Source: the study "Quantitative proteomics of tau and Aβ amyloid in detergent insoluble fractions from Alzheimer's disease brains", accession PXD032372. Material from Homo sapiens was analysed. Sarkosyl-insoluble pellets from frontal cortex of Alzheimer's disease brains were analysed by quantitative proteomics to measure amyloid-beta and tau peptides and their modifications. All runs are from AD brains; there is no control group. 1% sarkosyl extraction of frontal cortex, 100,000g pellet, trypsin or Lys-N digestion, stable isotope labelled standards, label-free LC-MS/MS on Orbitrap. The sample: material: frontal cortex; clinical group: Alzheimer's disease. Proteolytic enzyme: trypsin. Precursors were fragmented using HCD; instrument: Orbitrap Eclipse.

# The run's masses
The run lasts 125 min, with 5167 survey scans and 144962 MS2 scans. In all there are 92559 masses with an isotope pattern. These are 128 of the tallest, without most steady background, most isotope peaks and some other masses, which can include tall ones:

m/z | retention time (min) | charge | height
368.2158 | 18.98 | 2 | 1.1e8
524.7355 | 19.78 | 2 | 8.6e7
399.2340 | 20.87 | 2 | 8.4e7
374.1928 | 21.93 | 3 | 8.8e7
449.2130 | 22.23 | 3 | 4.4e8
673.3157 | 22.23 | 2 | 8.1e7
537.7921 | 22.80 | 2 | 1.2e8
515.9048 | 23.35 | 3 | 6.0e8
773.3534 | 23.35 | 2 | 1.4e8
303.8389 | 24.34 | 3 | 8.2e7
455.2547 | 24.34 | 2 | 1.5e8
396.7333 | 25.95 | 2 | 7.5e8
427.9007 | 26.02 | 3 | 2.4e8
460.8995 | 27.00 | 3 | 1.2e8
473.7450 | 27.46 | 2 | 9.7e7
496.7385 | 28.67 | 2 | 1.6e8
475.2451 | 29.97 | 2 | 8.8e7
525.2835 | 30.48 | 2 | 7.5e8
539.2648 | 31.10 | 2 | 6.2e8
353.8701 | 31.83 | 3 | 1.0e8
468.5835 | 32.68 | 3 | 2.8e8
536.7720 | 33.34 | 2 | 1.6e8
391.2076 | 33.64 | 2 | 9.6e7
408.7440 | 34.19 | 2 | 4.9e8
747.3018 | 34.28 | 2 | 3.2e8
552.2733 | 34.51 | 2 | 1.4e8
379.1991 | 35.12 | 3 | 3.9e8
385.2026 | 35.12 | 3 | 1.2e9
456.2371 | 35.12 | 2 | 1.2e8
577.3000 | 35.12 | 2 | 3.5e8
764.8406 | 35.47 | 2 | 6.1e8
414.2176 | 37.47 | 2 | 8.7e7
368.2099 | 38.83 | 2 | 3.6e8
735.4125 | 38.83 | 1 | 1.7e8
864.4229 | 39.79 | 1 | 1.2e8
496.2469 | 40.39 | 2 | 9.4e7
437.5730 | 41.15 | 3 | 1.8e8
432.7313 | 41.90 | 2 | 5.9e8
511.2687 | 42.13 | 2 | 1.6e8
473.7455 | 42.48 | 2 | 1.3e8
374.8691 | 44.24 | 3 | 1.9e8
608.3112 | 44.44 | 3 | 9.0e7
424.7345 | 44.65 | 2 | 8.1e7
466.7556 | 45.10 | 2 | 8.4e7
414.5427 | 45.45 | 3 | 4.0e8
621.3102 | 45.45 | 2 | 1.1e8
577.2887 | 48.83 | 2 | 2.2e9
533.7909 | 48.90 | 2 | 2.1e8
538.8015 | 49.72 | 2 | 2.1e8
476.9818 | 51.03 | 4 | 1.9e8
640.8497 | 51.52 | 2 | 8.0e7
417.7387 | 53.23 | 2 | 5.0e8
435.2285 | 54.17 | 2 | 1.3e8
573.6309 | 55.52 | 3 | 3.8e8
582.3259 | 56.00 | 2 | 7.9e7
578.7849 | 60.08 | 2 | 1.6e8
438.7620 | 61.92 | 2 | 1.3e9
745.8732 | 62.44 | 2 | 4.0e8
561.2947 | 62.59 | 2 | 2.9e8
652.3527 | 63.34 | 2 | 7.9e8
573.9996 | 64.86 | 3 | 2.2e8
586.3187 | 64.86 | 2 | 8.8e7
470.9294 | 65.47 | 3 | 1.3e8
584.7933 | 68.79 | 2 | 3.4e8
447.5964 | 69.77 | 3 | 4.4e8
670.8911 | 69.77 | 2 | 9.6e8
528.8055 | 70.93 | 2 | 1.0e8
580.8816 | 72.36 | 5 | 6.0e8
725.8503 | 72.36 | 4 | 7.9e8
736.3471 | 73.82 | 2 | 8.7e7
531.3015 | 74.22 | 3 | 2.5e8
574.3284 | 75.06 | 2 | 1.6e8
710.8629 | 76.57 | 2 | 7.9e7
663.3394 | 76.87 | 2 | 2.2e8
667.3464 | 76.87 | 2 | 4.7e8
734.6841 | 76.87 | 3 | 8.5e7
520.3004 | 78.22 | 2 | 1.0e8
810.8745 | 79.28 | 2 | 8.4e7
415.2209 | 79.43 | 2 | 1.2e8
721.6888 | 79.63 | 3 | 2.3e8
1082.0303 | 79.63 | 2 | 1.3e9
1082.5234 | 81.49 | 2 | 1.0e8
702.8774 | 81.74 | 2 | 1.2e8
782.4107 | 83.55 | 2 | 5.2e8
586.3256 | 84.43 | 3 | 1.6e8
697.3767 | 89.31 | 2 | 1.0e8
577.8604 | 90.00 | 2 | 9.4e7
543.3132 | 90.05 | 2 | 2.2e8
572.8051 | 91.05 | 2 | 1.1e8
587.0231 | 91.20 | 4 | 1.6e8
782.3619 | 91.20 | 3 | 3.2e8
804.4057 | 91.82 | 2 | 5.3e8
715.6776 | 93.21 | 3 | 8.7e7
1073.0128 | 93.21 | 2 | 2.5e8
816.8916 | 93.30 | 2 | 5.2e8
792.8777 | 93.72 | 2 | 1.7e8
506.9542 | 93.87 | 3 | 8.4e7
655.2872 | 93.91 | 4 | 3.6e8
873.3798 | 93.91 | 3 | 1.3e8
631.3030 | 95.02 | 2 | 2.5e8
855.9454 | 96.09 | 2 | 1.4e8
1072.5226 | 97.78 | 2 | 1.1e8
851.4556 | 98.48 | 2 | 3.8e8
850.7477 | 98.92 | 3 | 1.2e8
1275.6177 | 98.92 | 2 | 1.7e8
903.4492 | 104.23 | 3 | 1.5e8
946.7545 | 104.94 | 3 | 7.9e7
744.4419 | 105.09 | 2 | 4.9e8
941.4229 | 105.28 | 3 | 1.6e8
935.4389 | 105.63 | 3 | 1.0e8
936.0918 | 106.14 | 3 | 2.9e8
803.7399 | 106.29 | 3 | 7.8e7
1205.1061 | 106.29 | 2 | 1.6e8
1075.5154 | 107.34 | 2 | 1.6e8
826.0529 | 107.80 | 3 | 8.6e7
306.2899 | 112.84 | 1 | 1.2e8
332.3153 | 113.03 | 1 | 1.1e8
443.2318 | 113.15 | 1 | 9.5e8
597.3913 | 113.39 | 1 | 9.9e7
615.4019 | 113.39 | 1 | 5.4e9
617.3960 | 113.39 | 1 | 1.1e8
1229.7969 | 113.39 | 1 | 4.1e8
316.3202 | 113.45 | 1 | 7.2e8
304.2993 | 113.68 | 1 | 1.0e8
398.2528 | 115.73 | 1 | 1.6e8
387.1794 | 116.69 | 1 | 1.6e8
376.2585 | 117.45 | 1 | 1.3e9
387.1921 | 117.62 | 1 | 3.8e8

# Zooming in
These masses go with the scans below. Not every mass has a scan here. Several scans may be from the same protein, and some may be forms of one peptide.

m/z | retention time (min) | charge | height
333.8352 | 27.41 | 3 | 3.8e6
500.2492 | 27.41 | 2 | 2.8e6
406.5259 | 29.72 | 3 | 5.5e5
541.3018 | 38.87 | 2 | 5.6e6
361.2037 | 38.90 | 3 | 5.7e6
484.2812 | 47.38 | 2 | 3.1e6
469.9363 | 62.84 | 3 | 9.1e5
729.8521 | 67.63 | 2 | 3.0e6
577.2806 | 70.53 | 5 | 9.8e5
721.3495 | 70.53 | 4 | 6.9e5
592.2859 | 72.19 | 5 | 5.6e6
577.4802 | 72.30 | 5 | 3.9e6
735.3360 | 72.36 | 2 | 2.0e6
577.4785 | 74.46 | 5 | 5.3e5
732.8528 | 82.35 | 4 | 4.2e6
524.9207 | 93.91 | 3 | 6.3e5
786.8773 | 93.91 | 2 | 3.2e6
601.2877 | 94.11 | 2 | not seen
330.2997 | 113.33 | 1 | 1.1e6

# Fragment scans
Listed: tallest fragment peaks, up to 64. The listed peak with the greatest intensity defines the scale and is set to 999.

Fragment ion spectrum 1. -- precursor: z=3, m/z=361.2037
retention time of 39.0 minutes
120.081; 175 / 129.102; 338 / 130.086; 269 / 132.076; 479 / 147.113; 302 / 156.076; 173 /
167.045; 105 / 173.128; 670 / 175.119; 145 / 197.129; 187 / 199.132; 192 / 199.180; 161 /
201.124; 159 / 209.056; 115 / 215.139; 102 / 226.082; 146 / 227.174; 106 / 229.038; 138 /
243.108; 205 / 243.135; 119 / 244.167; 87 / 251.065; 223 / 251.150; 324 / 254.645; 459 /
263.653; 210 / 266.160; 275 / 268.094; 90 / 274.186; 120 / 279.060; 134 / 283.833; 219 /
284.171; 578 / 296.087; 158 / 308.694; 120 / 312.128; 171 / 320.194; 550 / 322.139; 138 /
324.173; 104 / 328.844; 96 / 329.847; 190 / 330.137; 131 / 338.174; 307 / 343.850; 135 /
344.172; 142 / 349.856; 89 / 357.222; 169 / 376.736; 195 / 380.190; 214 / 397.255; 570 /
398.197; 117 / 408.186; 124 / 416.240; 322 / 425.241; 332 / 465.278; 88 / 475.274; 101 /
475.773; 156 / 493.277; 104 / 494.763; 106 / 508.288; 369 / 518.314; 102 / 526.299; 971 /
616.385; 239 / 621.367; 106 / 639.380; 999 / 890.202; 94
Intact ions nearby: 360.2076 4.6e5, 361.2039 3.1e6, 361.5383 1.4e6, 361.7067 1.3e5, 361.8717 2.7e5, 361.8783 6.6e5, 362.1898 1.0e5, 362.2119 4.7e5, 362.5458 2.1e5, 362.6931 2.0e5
Marked peaks: 147.113 is y1; 284.171 is y2; 397.255 is y3; 199.132 is y3(2+); 526.299 is y4; 263.653 is y4(2+); 639.380 is y5; 320.194 is y5(2+); 376.736 is y6(2+); 243.108 is b2; 330.137 is b3; 129.102 is y1-18; 130.086 is y1-17; 266.160 is y2-18; 508.288 is y4-18; 254.645 is y4-18(2+); 621.367 is y5-18; 475.274 is y8-18(2+); 475.773 is y8-17(2+); 226.082 is b2-17; 312.128 is b3-18; 173.128 is internal SL-28; 199.180 is internal LL-28; 201.124 is internal SL; 215.139 is internal LE-28; 227.174 is internal LL; 243.135 is internal LE; 251.150 is internal LH; 380.190 is internal ELH; 493.277 is internal LELH
What it could be:
1) NQSLLELHK, high
Source protein: Ferritin heavy chain (FTH1, P02794)

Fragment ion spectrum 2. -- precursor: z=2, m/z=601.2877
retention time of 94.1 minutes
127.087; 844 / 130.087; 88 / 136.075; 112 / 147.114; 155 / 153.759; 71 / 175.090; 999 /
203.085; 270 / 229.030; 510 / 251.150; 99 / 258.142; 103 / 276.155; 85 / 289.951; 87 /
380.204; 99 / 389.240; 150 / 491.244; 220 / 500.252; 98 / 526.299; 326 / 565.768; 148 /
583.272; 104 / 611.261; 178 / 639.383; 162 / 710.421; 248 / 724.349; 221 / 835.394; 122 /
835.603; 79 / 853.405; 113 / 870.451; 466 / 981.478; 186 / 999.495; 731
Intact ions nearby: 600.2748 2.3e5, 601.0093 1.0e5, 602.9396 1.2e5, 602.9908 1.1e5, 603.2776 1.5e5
Marked peaks: 147.114 is y1; 276.155 is y2; 389.240 is y3; 526.299 is y4; 639.383 is y5; 710.421 is y6; 870.451 is y7; 999.495 is y8; 500.252 is y8(2+); 565.768 is y9(2+); 203.085 is b2; 130.087 is y1-17; 258.142 is y2-18; 981.478 is y8-18; 491.244 is y8-18(2+); 175.090 is a2; 251.150 is internal LH
What it could be:
1) AMEC(cam)ALHLEK, high
Source protein: Ferritin heavy chain (FTH1, P02794)

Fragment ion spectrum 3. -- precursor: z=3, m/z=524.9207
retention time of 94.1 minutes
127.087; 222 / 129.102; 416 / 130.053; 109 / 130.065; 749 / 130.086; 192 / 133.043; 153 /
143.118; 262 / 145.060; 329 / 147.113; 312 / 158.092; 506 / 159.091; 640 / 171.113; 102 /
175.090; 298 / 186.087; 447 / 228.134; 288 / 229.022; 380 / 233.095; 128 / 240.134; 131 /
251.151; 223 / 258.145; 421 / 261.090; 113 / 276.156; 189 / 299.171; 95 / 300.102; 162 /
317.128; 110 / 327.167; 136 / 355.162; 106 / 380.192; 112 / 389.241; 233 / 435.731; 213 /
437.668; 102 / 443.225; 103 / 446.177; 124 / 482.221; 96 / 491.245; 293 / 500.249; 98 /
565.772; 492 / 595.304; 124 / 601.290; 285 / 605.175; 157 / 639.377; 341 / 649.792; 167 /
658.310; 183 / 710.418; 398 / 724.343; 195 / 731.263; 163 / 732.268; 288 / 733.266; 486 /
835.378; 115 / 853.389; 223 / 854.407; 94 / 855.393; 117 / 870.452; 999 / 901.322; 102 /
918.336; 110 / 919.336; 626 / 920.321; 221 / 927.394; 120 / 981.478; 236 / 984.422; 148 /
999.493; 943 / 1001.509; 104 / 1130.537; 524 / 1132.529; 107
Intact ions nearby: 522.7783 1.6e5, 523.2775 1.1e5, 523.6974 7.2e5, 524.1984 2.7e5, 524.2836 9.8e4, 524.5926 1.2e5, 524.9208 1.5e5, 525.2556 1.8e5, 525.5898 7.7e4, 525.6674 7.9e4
Compared with scan 2, the neutral mass is about 371.18 Da heavier. Recurring here: scan 2's y2, y3, y5, y6, y7, y8, y8(2+) and y9(2+).
Marked peaks: 147.113 is y1; 276.156 is y2; 389.241 is y3; 639.377 is y5; 710.418 is y6; 870.452 is y7; 435.731 is y7(2+); 999.493 is y8; 500.249 is y8(2+); 1130.537 is y9; 565.772 is y9(2+); 601.290 is y10(2+); 658.310 is y11(2+); 145.060 is b2; 258.145 is b3; 443.225 is b5; 129.102 is y1-18; 130.086 is y1-17; 981.478 is y8-18; 491.245 is y8-18(2+); 649.792 is y11-17(2+); 240.134 is b3-18; 355.162 is b4-17; 143.118 is internal GL-28; 158.092 is internal NA-28; 171.113 is internal GL; 186.087 is internal NA; 228.134 is internal LN; 233.095 is internal ME-28; 251.151 is internal LH; 261.090 is internal ME; 299.171 is internal LNA; 317.128 is internal NAM; 380.192 is internal HLE; 482.221 is internal C(cam)ALH; 133.043 is immonium C(cam)
What it could be:
1) SGLNAMEC(cam)ALHLEK, high
Source protein: Ferritin heavy chain (FTH1, P02794)

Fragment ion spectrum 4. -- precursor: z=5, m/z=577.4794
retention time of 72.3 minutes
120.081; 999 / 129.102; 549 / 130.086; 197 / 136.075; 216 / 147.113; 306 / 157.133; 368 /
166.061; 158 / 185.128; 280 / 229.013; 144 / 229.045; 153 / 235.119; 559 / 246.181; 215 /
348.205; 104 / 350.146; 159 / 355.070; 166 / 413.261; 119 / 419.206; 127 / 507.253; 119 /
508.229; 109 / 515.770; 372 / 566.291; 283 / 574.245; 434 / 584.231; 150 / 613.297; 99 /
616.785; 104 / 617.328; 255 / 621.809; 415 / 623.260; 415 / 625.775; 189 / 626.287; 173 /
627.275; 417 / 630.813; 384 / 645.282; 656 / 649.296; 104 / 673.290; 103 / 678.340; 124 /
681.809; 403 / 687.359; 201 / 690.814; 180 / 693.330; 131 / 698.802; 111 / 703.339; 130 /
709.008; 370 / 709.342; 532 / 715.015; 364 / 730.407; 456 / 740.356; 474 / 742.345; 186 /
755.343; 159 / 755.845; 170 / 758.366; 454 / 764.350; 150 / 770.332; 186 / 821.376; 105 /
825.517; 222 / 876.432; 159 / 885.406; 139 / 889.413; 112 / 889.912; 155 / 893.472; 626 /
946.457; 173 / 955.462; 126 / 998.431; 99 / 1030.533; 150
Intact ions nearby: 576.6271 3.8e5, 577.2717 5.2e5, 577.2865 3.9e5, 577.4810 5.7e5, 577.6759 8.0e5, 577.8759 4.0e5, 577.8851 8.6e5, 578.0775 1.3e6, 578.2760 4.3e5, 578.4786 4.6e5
Marked peaks: none made
What it could be: unidentified

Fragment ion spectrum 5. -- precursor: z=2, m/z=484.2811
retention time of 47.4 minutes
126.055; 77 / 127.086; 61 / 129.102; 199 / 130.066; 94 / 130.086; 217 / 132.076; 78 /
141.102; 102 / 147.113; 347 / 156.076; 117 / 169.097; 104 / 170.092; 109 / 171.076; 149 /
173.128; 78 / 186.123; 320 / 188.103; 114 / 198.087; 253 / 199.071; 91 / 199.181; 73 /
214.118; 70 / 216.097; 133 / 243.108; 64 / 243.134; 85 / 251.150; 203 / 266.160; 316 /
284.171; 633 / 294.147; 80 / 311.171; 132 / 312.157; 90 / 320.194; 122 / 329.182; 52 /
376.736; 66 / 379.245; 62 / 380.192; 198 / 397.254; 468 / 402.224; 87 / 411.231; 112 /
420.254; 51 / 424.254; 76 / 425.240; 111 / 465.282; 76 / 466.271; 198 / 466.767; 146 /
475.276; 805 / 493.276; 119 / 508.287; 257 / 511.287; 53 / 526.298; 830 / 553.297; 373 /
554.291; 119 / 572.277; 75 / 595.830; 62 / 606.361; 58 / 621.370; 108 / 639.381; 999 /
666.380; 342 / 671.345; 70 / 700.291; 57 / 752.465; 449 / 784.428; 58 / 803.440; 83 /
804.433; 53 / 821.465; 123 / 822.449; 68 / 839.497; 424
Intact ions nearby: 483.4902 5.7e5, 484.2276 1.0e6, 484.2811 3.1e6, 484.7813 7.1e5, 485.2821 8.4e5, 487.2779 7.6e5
Relative to scan 1, the neutral mass is about 114.04 Da lighter. The peaks in common include scan 1's y1, y2, y3, y4, y5, y5(2+) and y6(2+). Shifted by that mass: that scan's b3 to 216.097 (b2 here).
Marked peaks: 147.113 is y1; 284.171 is y2; 397.254 is y3; 526.298 is y4; 639.381 is y5; 320.194 is y5(2+); 752.465 is y6; 376.736 is y6(2+); 839.497 is y7; 420.254 is y7(2+); 216.097 is b2; 329.182 is b3; 411.231 is b7(2+); 129.102 is y1-18; 130.086 is y1-17; 266.160 is y2-18; 379.245 is y3-18; 508.287 is y4-18; 621.370 is y5-18; 198.087 is b2-18; 199.071 is b2-17; 311.171 is b3-18; 312.157 is b3-17; 424.254 is b4-18; 425.240 is b4-17; 553.297 is b5-18; 666.380 is b6-18; 803.440 is b7-18; 402.224 is b7-18(2+); 188.103 is a2; 475.276 is p-18(2+); 243.134 is internal LE; 251.150 is internal LH; 380.192 is internal ELH; 493.276 is internal LELH
What it could be:
1) QSLLELHK, high
Source protein: Ferritin heavy chain (FTH1, P02794)

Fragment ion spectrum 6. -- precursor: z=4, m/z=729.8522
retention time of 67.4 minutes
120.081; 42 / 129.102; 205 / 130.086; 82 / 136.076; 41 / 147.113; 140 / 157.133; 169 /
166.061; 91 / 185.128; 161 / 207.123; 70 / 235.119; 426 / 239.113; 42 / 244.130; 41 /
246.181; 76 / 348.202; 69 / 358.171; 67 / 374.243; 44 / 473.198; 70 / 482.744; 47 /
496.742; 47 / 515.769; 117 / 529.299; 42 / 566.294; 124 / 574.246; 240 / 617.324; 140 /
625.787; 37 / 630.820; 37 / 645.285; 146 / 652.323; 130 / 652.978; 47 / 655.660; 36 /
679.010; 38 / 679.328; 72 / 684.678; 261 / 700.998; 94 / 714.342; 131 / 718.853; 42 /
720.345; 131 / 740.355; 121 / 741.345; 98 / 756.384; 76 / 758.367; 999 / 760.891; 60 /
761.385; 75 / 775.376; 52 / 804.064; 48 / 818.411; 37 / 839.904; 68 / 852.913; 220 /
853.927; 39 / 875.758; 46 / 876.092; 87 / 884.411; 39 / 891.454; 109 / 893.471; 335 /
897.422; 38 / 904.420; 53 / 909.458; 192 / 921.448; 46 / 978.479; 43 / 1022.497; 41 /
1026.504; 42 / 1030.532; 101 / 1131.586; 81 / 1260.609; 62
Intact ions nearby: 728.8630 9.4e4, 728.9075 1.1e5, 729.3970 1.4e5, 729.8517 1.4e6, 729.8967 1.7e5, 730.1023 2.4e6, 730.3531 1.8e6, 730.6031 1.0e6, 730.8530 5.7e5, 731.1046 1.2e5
Marked peaks: 147.113 is y1; 246.181 is y2; 374.243 is y3; 617.324 is y5; 893.471 is y7; 1030.532 is y8; 515.769 is y8(2+); 1131.586 is y9; 566.294 is y9(2+); 630.820 is y10(2+); 760.891 is y12(2+); 818.411 is y13(2+); 720.345 is y17(3+); 185.128 is b2; 529.299 is b5; 758.367 is b7; 129.102 is y1-18; 130.086 is y1-17; 740.355 is b7-18; 741.345 is b7-17; 884.411 is b15-18(2+); 157.133 is a2; 239.113 is internal TH; 244.130 is internal DK; 358.171 is internal DKN; 473.198 is internal DKND; 120.081 is immonium F; 136.076 is immonium Y
What it could be:
1) LATDKNDP(ox)HLC(cam)DFIETHYLNEQVK, low
2) LATDKNDPH(ox)LC(cam)DFIETHYLNEQVK, very low
Source protein: Ferritin heavy chain (FTH1, P02794), if the peptide is right

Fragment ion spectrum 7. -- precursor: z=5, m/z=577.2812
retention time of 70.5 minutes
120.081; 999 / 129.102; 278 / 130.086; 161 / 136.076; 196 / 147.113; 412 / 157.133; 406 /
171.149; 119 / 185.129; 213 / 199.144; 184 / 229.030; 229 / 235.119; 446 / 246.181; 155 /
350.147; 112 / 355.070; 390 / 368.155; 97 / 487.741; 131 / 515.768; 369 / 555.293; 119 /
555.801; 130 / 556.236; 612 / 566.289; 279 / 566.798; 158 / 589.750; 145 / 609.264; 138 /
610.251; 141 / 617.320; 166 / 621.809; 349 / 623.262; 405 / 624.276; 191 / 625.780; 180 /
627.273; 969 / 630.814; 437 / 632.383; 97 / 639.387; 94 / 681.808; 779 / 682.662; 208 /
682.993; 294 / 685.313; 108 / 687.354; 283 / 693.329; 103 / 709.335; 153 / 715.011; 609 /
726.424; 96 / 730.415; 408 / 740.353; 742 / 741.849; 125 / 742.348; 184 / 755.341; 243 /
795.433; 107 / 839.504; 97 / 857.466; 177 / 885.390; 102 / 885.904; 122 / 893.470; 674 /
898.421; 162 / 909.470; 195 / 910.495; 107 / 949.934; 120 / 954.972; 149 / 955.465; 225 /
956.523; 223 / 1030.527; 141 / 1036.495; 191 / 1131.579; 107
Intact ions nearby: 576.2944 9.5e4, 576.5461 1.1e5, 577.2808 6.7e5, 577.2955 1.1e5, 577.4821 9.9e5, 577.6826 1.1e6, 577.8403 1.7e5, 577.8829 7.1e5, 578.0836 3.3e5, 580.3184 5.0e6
Marked peaks: 147.113 is y1; 246.181 is y2; 617.320 is y5; 730.415 is y6; 893.470 is y7; 1030.527 is y8; 515.768 is y8(2+); 1131.579 is y9; 566.289 is y9(2+); 630.814 is y10(2+); 687.354 is y11(2+); 898.421 is y14(2+); 954.972 is y15(2+); 682.662 is y16(3+); 715.011 is y17(3+); 185.129 is b2; 740.353 is b7; 487.741 is b9(2+); 681.808 is b12(2+); 755.341 is b13(2+); 129.102 is y1-18; 130.086 is y1-17; 621.809 is y10-18(2+); 157.133 is a2; 235.119 is internal PH; 350.147 is internal ETH-18; 368.155 is internal ETH; 623.262 is internal PHLC(cam)D; 120.081 is immonium F; 136.076 is immonium Y; 682.993 is y16(3+) iso1; 955.465 is y15(2+) iso1
What it could be:
1) LATDKND(-h2o)PHLC(cam)DFIETHYLNEQVK, very low
2) LATD(-h2o)KNDPHLC(cam)DFIETHYLNEQVK, very low
3) LAT(-h2o)DKNDPHLC(cam)DFIETHYLNEQVK, very low
Source protein: Ferritin heavy chain (FTH1, P02794)

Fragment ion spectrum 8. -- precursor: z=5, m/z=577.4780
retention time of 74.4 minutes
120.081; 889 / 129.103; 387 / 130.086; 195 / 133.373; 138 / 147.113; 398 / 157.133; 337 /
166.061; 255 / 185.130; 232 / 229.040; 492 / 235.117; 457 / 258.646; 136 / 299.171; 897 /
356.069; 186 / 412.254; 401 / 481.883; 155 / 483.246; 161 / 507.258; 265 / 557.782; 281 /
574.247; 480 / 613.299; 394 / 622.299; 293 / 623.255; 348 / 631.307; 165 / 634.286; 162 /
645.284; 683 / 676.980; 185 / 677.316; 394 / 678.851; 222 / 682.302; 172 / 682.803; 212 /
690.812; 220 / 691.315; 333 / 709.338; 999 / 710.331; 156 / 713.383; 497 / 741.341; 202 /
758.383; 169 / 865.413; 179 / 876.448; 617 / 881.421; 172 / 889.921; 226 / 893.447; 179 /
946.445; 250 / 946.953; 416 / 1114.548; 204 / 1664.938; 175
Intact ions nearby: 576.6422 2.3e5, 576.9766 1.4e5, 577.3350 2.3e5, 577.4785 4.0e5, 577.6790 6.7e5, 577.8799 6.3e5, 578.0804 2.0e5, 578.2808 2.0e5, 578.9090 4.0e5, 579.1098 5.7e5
Marked peaks: 147.113 is y1; 713.383 is y6; 876.448 is y7; 507.258 is y8(2+); 1114.548 is y9; 557.782 is y9(2+); 622.299 is y10(2+); 678.851 is y11(2+); 889.921 is y14(2+); 946.445 is y15(2+); 631.307 is y15(3+); 676.980 is y16(3+); 709.338 is y17(3+); 185.130 is b2; 758.383 is b7; 690.812 is b12(2+); 129.103 is y1-18; 130.086 is y1-17; 613.299 is y10-18(2+); 741.341 is b7-17; 682.302 is b12-17(2+); 157.133 is a2; 235.117 is internal PH; 120.081 is immonium F; 677.316 is y16(3+) iso1; 682.803 is b12-17(2+) iso1; 691.315 is b12(2+) iso1; 946.953 is y15(2+) iso1
What it could be:
1) LATDKNDPHLC(cam)DFIETHYLN(-nh3)EQVK, low
2) LATDKNDPHLC(cam)DFIETHYLNEQ(-nh3)VK, very low
Source protein: Ferritin heavy chain (FTH1, P02794), if the peptide is right

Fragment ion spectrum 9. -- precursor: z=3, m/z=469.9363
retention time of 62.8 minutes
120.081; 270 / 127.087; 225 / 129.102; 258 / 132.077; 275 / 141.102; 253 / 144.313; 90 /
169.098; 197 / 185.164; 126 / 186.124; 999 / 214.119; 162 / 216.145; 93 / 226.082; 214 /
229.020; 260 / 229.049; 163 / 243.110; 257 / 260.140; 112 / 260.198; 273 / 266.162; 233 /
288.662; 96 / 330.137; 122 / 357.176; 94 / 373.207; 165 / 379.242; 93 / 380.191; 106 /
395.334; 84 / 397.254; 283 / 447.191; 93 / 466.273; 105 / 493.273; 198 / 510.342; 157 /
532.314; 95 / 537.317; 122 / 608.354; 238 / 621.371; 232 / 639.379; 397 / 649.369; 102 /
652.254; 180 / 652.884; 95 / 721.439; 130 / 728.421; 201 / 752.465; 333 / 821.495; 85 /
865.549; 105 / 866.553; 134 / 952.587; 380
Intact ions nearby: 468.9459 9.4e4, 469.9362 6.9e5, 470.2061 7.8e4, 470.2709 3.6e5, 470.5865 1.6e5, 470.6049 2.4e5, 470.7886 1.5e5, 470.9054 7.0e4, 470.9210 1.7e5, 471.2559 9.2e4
Marked peaks: 260.198 is y2; 397.254 is y3; 510.342 is y4; 639.379 is y5; 752.465 is y6; 865.549 is y7; 952.587 is y8; 214.119 is b2; 621.371 is y5-18; 532.314 is y9-17(2+); 186.124 is a2; 380.191 is internal ELH
What it could be:
1) NVNQSLLELHKL, high
Source protein: Ferritin heavy chain (FTH1, P02794)

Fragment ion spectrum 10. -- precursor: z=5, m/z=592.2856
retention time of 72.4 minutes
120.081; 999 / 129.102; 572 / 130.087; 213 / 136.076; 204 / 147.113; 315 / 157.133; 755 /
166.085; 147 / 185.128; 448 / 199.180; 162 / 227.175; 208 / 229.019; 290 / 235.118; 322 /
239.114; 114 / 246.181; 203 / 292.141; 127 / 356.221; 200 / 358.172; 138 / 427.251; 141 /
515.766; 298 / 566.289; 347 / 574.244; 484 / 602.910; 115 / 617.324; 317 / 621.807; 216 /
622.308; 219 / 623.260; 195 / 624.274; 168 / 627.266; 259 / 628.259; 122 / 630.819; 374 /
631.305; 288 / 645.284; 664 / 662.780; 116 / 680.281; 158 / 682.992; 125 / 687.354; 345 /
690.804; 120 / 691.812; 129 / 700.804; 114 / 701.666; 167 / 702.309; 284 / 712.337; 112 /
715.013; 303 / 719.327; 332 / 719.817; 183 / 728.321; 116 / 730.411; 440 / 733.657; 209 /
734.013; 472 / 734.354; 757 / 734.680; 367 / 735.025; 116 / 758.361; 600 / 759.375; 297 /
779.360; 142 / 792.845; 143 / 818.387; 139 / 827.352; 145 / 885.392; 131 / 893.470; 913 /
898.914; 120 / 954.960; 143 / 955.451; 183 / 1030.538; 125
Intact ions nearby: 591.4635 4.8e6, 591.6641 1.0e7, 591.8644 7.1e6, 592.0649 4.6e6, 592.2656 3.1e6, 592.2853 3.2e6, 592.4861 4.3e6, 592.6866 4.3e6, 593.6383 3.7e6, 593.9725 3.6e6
Marked peaks: 147.113 is y1; 246.181 is y2; 617.324 is y5; 730.411 is y6; 893.470 is y7; 1030.538 is y8; 515.766 is y8(2+); 566.289 is y9(2+); 630.819 is y10(2+); 687.354 is y11(2+); 954.960 is y15(2+); 701.666 is y16(3+); 734.013 is y17(3+); 185.128 is b2; 758.361 is b7; 719.327 is b12(2+); 792.845 is b13(2+); 129.102 is y1-18; 130.087 is y1-17; 621.807 is y10-18(2+); 622.308 is y10-17(2+); 955.451 is b16-18(2+); 157.133 is a2; 239.114 is internal TH; 292.141 is internal PH(cam); 358.172 is internal DKN; 680.281 is internal PH(cam)LC(cam)D; 827.352 is internal PH(cam)LC(cam)DF; 120.081 is immonium F; 136.076 is immonium Y
What it could be:
1) LATDKNDPH(cam)LC(cam)DFIETHYLNEQVK, medium
Source protein: Ferritin heavy chain (FTH1, P02794), if the peptide is right

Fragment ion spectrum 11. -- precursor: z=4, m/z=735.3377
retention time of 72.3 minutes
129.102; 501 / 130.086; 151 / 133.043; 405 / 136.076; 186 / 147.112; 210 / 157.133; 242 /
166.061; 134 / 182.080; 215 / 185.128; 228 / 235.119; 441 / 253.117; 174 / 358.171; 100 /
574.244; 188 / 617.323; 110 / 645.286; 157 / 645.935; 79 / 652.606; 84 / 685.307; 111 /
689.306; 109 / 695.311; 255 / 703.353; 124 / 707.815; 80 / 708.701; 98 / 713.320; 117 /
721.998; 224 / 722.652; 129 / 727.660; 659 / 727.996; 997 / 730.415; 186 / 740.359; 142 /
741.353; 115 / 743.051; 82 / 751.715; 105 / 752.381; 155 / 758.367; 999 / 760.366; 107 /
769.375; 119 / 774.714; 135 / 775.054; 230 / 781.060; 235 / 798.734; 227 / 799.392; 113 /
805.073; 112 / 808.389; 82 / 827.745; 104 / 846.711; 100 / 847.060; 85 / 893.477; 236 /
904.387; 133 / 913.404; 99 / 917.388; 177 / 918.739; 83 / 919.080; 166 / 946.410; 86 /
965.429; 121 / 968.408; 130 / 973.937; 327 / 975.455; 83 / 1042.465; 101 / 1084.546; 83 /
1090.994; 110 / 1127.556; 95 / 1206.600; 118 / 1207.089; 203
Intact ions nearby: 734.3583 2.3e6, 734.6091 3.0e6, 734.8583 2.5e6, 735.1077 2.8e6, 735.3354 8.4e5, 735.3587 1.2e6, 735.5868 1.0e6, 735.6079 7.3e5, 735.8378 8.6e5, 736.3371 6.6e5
Marked peaks: 147.112 is y1; 617.323 is y5; 730.415 is y6; 893.477 is y7; 917.388 is y14(2+); 973.937 is y15(2+); 1042.465 is y16(2+); 695.311 is y16(3+); 1090.994 is y17(2+); 727.660 is y17(3+); 846.711 is y20(3+); 918.739 is y22(3+); 689.306 is y22(4+); 185.128 is b2; 758.367 is b7; 904.387 is b15(2+); 129.102 is y1-18; 130.086 is y1-17; 965.429 is y15-17(2+); 740.359 is b7-18; 741.353 is b7-17; 975.455 is b9-17; 946.410 is b16-17(2+); 157.133 is a2; 235.119 is internal PH; 358.171 is internal DKN; 133.043 is immonium C(cam); 136.076 is immonium Y; 727.996 is y17(3+) iso1; 919.080 is y22(3+) iso1
What it could be:
1) LATDKNDPHLC(cam)DFIETHYLNEQVK with a calcium ion in place of two protons (+37.947 Da) (unlocalised), low
Source protein: Ferritin heavy chain (FTH1, P02794), if the peptide is right

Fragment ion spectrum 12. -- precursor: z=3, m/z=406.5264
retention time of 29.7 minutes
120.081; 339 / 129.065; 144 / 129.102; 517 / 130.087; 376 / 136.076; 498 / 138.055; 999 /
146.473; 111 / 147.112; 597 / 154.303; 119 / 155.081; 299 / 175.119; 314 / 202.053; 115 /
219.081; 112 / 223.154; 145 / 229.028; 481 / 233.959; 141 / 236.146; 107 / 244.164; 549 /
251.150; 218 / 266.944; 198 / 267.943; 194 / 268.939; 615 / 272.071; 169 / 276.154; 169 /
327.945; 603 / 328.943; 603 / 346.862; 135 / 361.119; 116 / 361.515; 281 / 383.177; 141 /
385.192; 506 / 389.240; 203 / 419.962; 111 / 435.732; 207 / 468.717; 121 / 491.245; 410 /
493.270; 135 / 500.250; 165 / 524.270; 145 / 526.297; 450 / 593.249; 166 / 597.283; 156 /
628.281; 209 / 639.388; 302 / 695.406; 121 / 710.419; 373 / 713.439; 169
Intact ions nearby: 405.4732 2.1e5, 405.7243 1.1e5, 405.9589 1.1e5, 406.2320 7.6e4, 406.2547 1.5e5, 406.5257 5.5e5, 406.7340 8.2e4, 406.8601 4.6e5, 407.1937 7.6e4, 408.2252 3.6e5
Compared with scan 2, the neutral mass is about 16.00 Da heavier. Shared peaks include scan 2's y1, y2, y3, y4, y5, y6 and y8(2+). Shifted by that mass: that scan's b2 to 219.081.
Marked peaks: 147.112 is y1; 276.154 is y2; 389.240 is y3; 526.297 is y4; 639.388 is y5; 710.419 is y6; 435.732 is y7(2+); 500.250 is y8(2+); 219.081 is b2; 129.102 is y1-18; 130.087 is y1-17; 491.245 is y8-18(2+); 155.081 is b2-64; 385.192 is p-64(3+); 361.119 is internal EC(cam)A
What it could be:
1) AM(ox)EC(cam)ALHLEK, high
Source protein: Ferritin heavy chain (FTH1, P02794)

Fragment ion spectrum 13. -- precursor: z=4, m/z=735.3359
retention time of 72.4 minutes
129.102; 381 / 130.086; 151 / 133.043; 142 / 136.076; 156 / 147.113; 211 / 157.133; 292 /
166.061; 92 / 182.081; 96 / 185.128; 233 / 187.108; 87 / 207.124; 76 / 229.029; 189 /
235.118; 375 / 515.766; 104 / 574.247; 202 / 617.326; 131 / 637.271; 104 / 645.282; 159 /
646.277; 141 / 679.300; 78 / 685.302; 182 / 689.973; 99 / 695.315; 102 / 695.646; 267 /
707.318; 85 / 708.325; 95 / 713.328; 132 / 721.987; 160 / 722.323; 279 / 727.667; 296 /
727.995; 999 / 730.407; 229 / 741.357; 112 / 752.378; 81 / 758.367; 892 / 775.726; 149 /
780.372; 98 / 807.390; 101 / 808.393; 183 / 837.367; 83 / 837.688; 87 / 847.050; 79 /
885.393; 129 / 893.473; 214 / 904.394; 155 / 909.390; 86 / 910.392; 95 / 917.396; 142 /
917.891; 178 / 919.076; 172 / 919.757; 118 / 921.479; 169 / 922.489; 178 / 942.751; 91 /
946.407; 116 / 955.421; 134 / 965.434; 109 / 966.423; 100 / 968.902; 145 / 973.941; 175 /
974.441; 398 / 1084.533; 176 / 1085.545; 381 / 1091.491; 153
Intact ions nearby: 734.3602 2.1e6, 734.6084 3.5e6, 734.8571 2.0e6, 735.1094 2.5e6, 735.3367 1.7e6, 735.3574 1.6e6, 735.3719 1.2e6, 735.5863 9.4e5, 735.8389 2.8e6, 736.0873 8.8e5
Marked peaks: 147.113 is y1; 617.326 is y5; 730.407 is y6; 893.473 is y7; 515.766 is y8(2+); 837.367 is y13(2+); 917.396 is y14(2+); 973.941 is y15(2+); 695.315 is y16(3+); 727.667 is y17(3+); 185.128 is b2; 758.367 is b7; 904.394 is b15(2+); 129.102 is y1-18; 130.086 is y1-17; 752.378 is y12-17(2+); 965.434 is y15-17(2+); 946.407 is b16-17(2+); 157.133 is a2; 133.043 is immonium C(cam); 136.076 is immonium Y; 917.891 is y14(2+) iso1; 974.441 is y15(2+) iso1
What it could be:
1) LATDKNDPHLC(cam)DFIETHYLNEQVK, carrying a calcium ion in place of two protons (+37.947 Da) at an undetermined site, fairly high
Source protein: Ferritin heavy chain (FTH1, P02794)

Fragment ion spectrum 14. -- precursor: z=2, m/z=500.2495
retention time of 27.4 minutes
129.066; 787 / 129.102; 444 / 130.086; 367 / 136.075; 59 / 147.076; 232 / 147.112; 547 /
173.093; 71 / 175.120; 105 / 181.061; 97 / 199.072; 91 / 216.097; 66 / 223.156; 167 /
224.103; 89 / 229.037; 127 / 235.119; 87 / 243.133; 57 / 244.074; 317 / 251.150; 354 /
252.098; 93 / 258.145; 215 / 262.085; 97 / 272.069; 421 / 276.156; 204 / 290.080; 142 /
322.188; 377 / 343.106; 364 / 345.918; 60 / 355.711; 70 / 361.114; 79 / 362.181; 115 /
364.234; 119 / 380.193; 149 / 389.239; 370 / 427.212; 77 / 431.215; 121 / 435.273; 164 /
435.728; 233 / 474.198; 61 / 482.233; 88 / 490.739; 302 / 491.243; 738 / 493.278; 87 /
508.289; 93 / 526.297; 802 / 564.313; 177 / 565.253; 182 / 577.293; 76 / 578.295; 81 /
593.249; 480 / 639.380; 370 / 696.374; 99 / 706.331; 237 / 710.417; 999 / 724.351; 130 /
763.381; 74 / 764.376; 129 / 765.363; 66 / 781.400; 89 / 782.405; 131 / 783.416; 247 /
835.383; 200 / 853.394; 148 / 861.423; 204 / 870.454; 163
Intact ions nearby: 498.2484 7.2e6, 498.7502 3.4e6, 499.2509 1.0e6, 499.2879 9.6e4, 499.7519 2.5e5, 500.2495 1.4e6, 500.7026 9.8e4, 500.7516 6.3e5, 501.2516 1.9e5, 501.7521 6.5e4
Against scan 2, this peptide measures about 202.08 Da lighter. The peaks in common include that scan's y1, y2, y3, y4, y5, y6 and y7.
Marked peaks: 147.112 is y1; 276.156 is y2; 389.239 is y3; 526.297 is y4; 639.380 is y5; 710.417 is y6; 355.711 is y6(2+); 870.454 is y7; 435.728 is y7(2+); 290.080 is b2; 361.114 is b3; 474.198 is b4; 724.351 is b6; 853.394 is b7; 129.102 is y1-18; 130.086 is y1-17; 258.145 is y2-18; 508.289 is y4-18; 427.212 is y7-17(2+); 272.069 is b2-18; 343.106 is b3-18; 593.249 is b5-18; 706.331 is b6-18; 835.383 is b7-18; 262.085 is a2; 491.243 is p-18(2+); 223.156 is internal LH-28; 243.133 is internal LE; 251.150 is internal LH; 322.188 is internal ALH; 362.181 is internal HLE-18; 364.234 is internal LHL; 380.193 is internal HLE; 435.273 is internal ALHL; 493.278 is internal LHLE
What it could be:
1) EC(cam)ALHLEK, high
Source protein: Ferritin heavy chain (FTH1, P02794)

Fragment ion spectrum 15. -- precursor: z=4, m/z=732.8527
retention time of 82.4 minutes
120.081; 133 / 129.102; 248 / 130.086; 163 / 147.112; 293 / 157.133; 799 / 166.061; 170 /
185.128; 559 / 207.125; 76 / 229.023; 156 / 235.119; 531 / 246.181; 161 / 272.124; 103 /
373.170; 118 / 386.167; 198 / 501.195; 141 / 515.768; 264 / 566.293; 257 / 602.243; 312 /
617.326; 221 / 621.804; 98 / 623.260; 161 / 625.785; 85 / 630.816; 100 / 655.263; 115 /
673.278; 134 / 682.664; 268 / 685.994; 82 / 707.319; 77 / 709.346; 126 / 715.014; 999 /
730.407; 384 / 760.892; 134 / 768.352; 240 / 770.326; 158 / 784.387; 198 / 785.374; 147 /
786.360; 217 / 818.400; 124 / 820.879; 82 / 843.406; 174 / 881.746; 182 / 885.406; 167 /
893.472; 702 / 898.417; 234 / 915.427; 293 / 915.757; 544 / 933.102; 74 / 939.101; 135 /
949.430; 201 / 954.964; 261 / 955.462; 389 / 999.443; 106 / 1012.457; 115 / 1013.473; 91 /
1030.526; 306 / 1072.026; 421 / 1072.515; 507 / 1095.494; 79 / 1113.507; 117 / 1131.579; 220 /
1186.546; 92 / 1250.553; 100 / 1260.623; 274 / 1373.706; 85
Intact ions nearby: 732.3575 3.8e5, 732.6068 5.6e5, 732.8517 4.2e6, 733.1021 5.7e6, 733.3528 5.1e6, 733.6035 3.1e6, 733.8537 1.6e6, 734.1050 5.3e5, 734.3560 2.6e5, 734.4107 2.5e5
Marked peaks: none made
What it could be: no reliable match

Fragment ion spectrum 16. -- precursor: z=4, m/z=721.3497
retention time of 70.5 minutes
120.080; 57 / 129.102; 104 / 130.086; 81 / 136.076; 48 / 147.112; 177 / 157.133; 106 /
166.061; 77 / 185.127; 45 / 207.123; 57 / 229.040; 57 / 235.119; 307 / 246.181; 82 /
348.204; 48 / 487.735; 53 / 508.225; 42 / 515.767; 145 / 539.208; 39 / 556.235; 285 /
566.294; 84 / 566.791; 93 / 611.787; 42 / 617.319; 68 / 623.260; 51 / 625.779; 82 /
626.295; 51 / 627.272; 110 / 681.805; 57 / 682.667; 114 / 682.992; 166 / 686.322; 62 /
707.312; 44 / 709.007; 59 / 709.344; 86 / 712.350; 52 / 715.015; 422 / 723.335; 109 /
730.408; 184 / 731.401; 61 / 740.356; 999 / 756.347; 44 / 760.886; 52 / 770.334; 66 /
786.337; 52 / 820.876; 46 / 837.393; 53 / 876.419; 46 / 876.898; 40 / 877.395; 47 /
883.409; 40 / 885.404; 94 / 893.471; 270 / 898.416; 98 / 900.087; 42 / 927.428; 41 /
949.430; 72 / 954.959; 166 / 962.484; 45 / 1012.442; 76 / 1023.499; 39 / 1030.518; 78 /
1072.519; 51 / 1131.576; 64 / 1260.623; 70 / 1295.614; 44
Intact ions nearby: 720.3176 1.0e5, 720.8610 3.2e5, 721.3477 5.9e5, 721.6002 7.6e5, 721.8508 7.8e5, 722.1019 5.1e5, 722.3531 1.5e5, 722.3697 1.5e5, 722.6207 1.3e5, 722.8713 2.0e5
Marked peaks: 147.112 is y1; 246.181 is y2; 617.319 is y5; 730.408 is y6; 893.471 is y7; 1030.518 is y8; 515.767 is y8(2+); 1131.576 is y9; 566.294 is y9(2+); 1260.623 is y10; 760.886 is y12(2+); 898.416 is y14(2+); 954.959 is y15(2+); 1023.499 is y16(2+); 682.667 is y16(3+); 715.015 is y17(3+); 900.087 is y22(3+); 185.127 is b2; 740.356 is b7; 487.735 is b9(2+); 681.805 is b12(2+); 876.419 is b15(2+); 129.102 is y1-18; 130.086 is y1-17; 723.335 is b7-17; 157.133 is a2; 207.123 is internal PH-28; 235.119 is internal PH; 348.204 is internal PHL; 623.260 is internal PHLC(cam)D; 120.080 is immonium F; 136.076 is immonium Y; 566.791 is y9(2+) iso1
What it could be:
1) LATDKND(-h2o)PHLC(cam)DFIETHYLNEQVK, very low
2) LATD(-h2o)KNDPHLC(cam)DFIETHYLNEQVK, very low
3) LAT(-h2o)DKNDPHLC(cam)DFIETHYLNEQVK, very low
Source protein: Ferritin heavy chain (FTH1, P02794)

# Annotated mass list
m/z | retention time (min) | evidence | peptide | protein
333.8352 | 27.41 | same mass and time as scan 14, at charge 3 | EC(cam)ALHLEK | FTH1
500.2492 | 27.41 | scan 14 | EC(cam)ALHLEK | FTH1
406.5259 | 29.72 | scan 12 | AM(ox)EC(cam)ALHLEK | FTH1
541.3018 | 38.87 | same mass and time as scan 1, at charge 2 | NQSLLELHK | FTH1
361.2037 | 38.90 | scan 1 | NQSLLELHK | FTH1
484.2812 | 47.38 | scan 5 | QSLLELHK | FTH1
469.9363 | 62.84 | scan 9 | NVNQSLLELHKL | FTH1
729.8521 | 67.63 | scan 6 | LATDKNDP(ox)HLC(cam)DFIETHYLNEQVK (uncertain) | FTH1, if the peptide is right
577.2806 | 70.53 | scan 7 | LATDKND(-h2o)PHLC(cam)DFIETHYLNEQVK (site uncertain) | FTH1
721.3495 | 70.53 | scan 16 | LATDKND(-h2o)PHLC(cam)DFIETHYLNEQVK (site uncertain) | FTH1
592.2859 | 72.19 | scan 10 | LATDKNDPH(cam)LC(cam)DFIETHYLNEQVK (uncertain) | FTH1, if the peptide is right
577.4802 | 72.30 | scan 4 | unassigned | -
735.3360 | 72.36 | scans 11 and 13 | LATDKNDPHLC(cam)DFIETHYLNEQVK and a calcium ion in place of two protons (+37.947 Da), position not fixed by the fragments | FTH1
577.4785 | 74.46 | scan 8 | LATDKNDPHLC(cam)DFIETHYLN(-nh3)EQVK (only a guess) | FTH1, if the peptide is right
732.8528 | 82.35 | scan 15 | unassigned | -
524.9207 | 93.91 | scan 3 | SGLNAMEC(cam)ALHLEK | FTH1
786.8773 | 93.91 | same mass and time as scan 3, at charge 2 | SGLNAMEC(cam)ALHLEK | FTH1
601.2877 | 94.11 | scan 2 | AMEC(cam)ALHLEK | FTH1
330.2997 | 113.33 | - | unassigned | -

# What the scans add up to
- Scans 1, 2, 3, 5, 7, 9, 12, 13, 14 and 16: 7 peptides of Ferritin heavy chain (FTH1, P02794). These scans cover residues 96-144 of its 183 residues. Scans 6, 8, 10 and 11 may belong here too.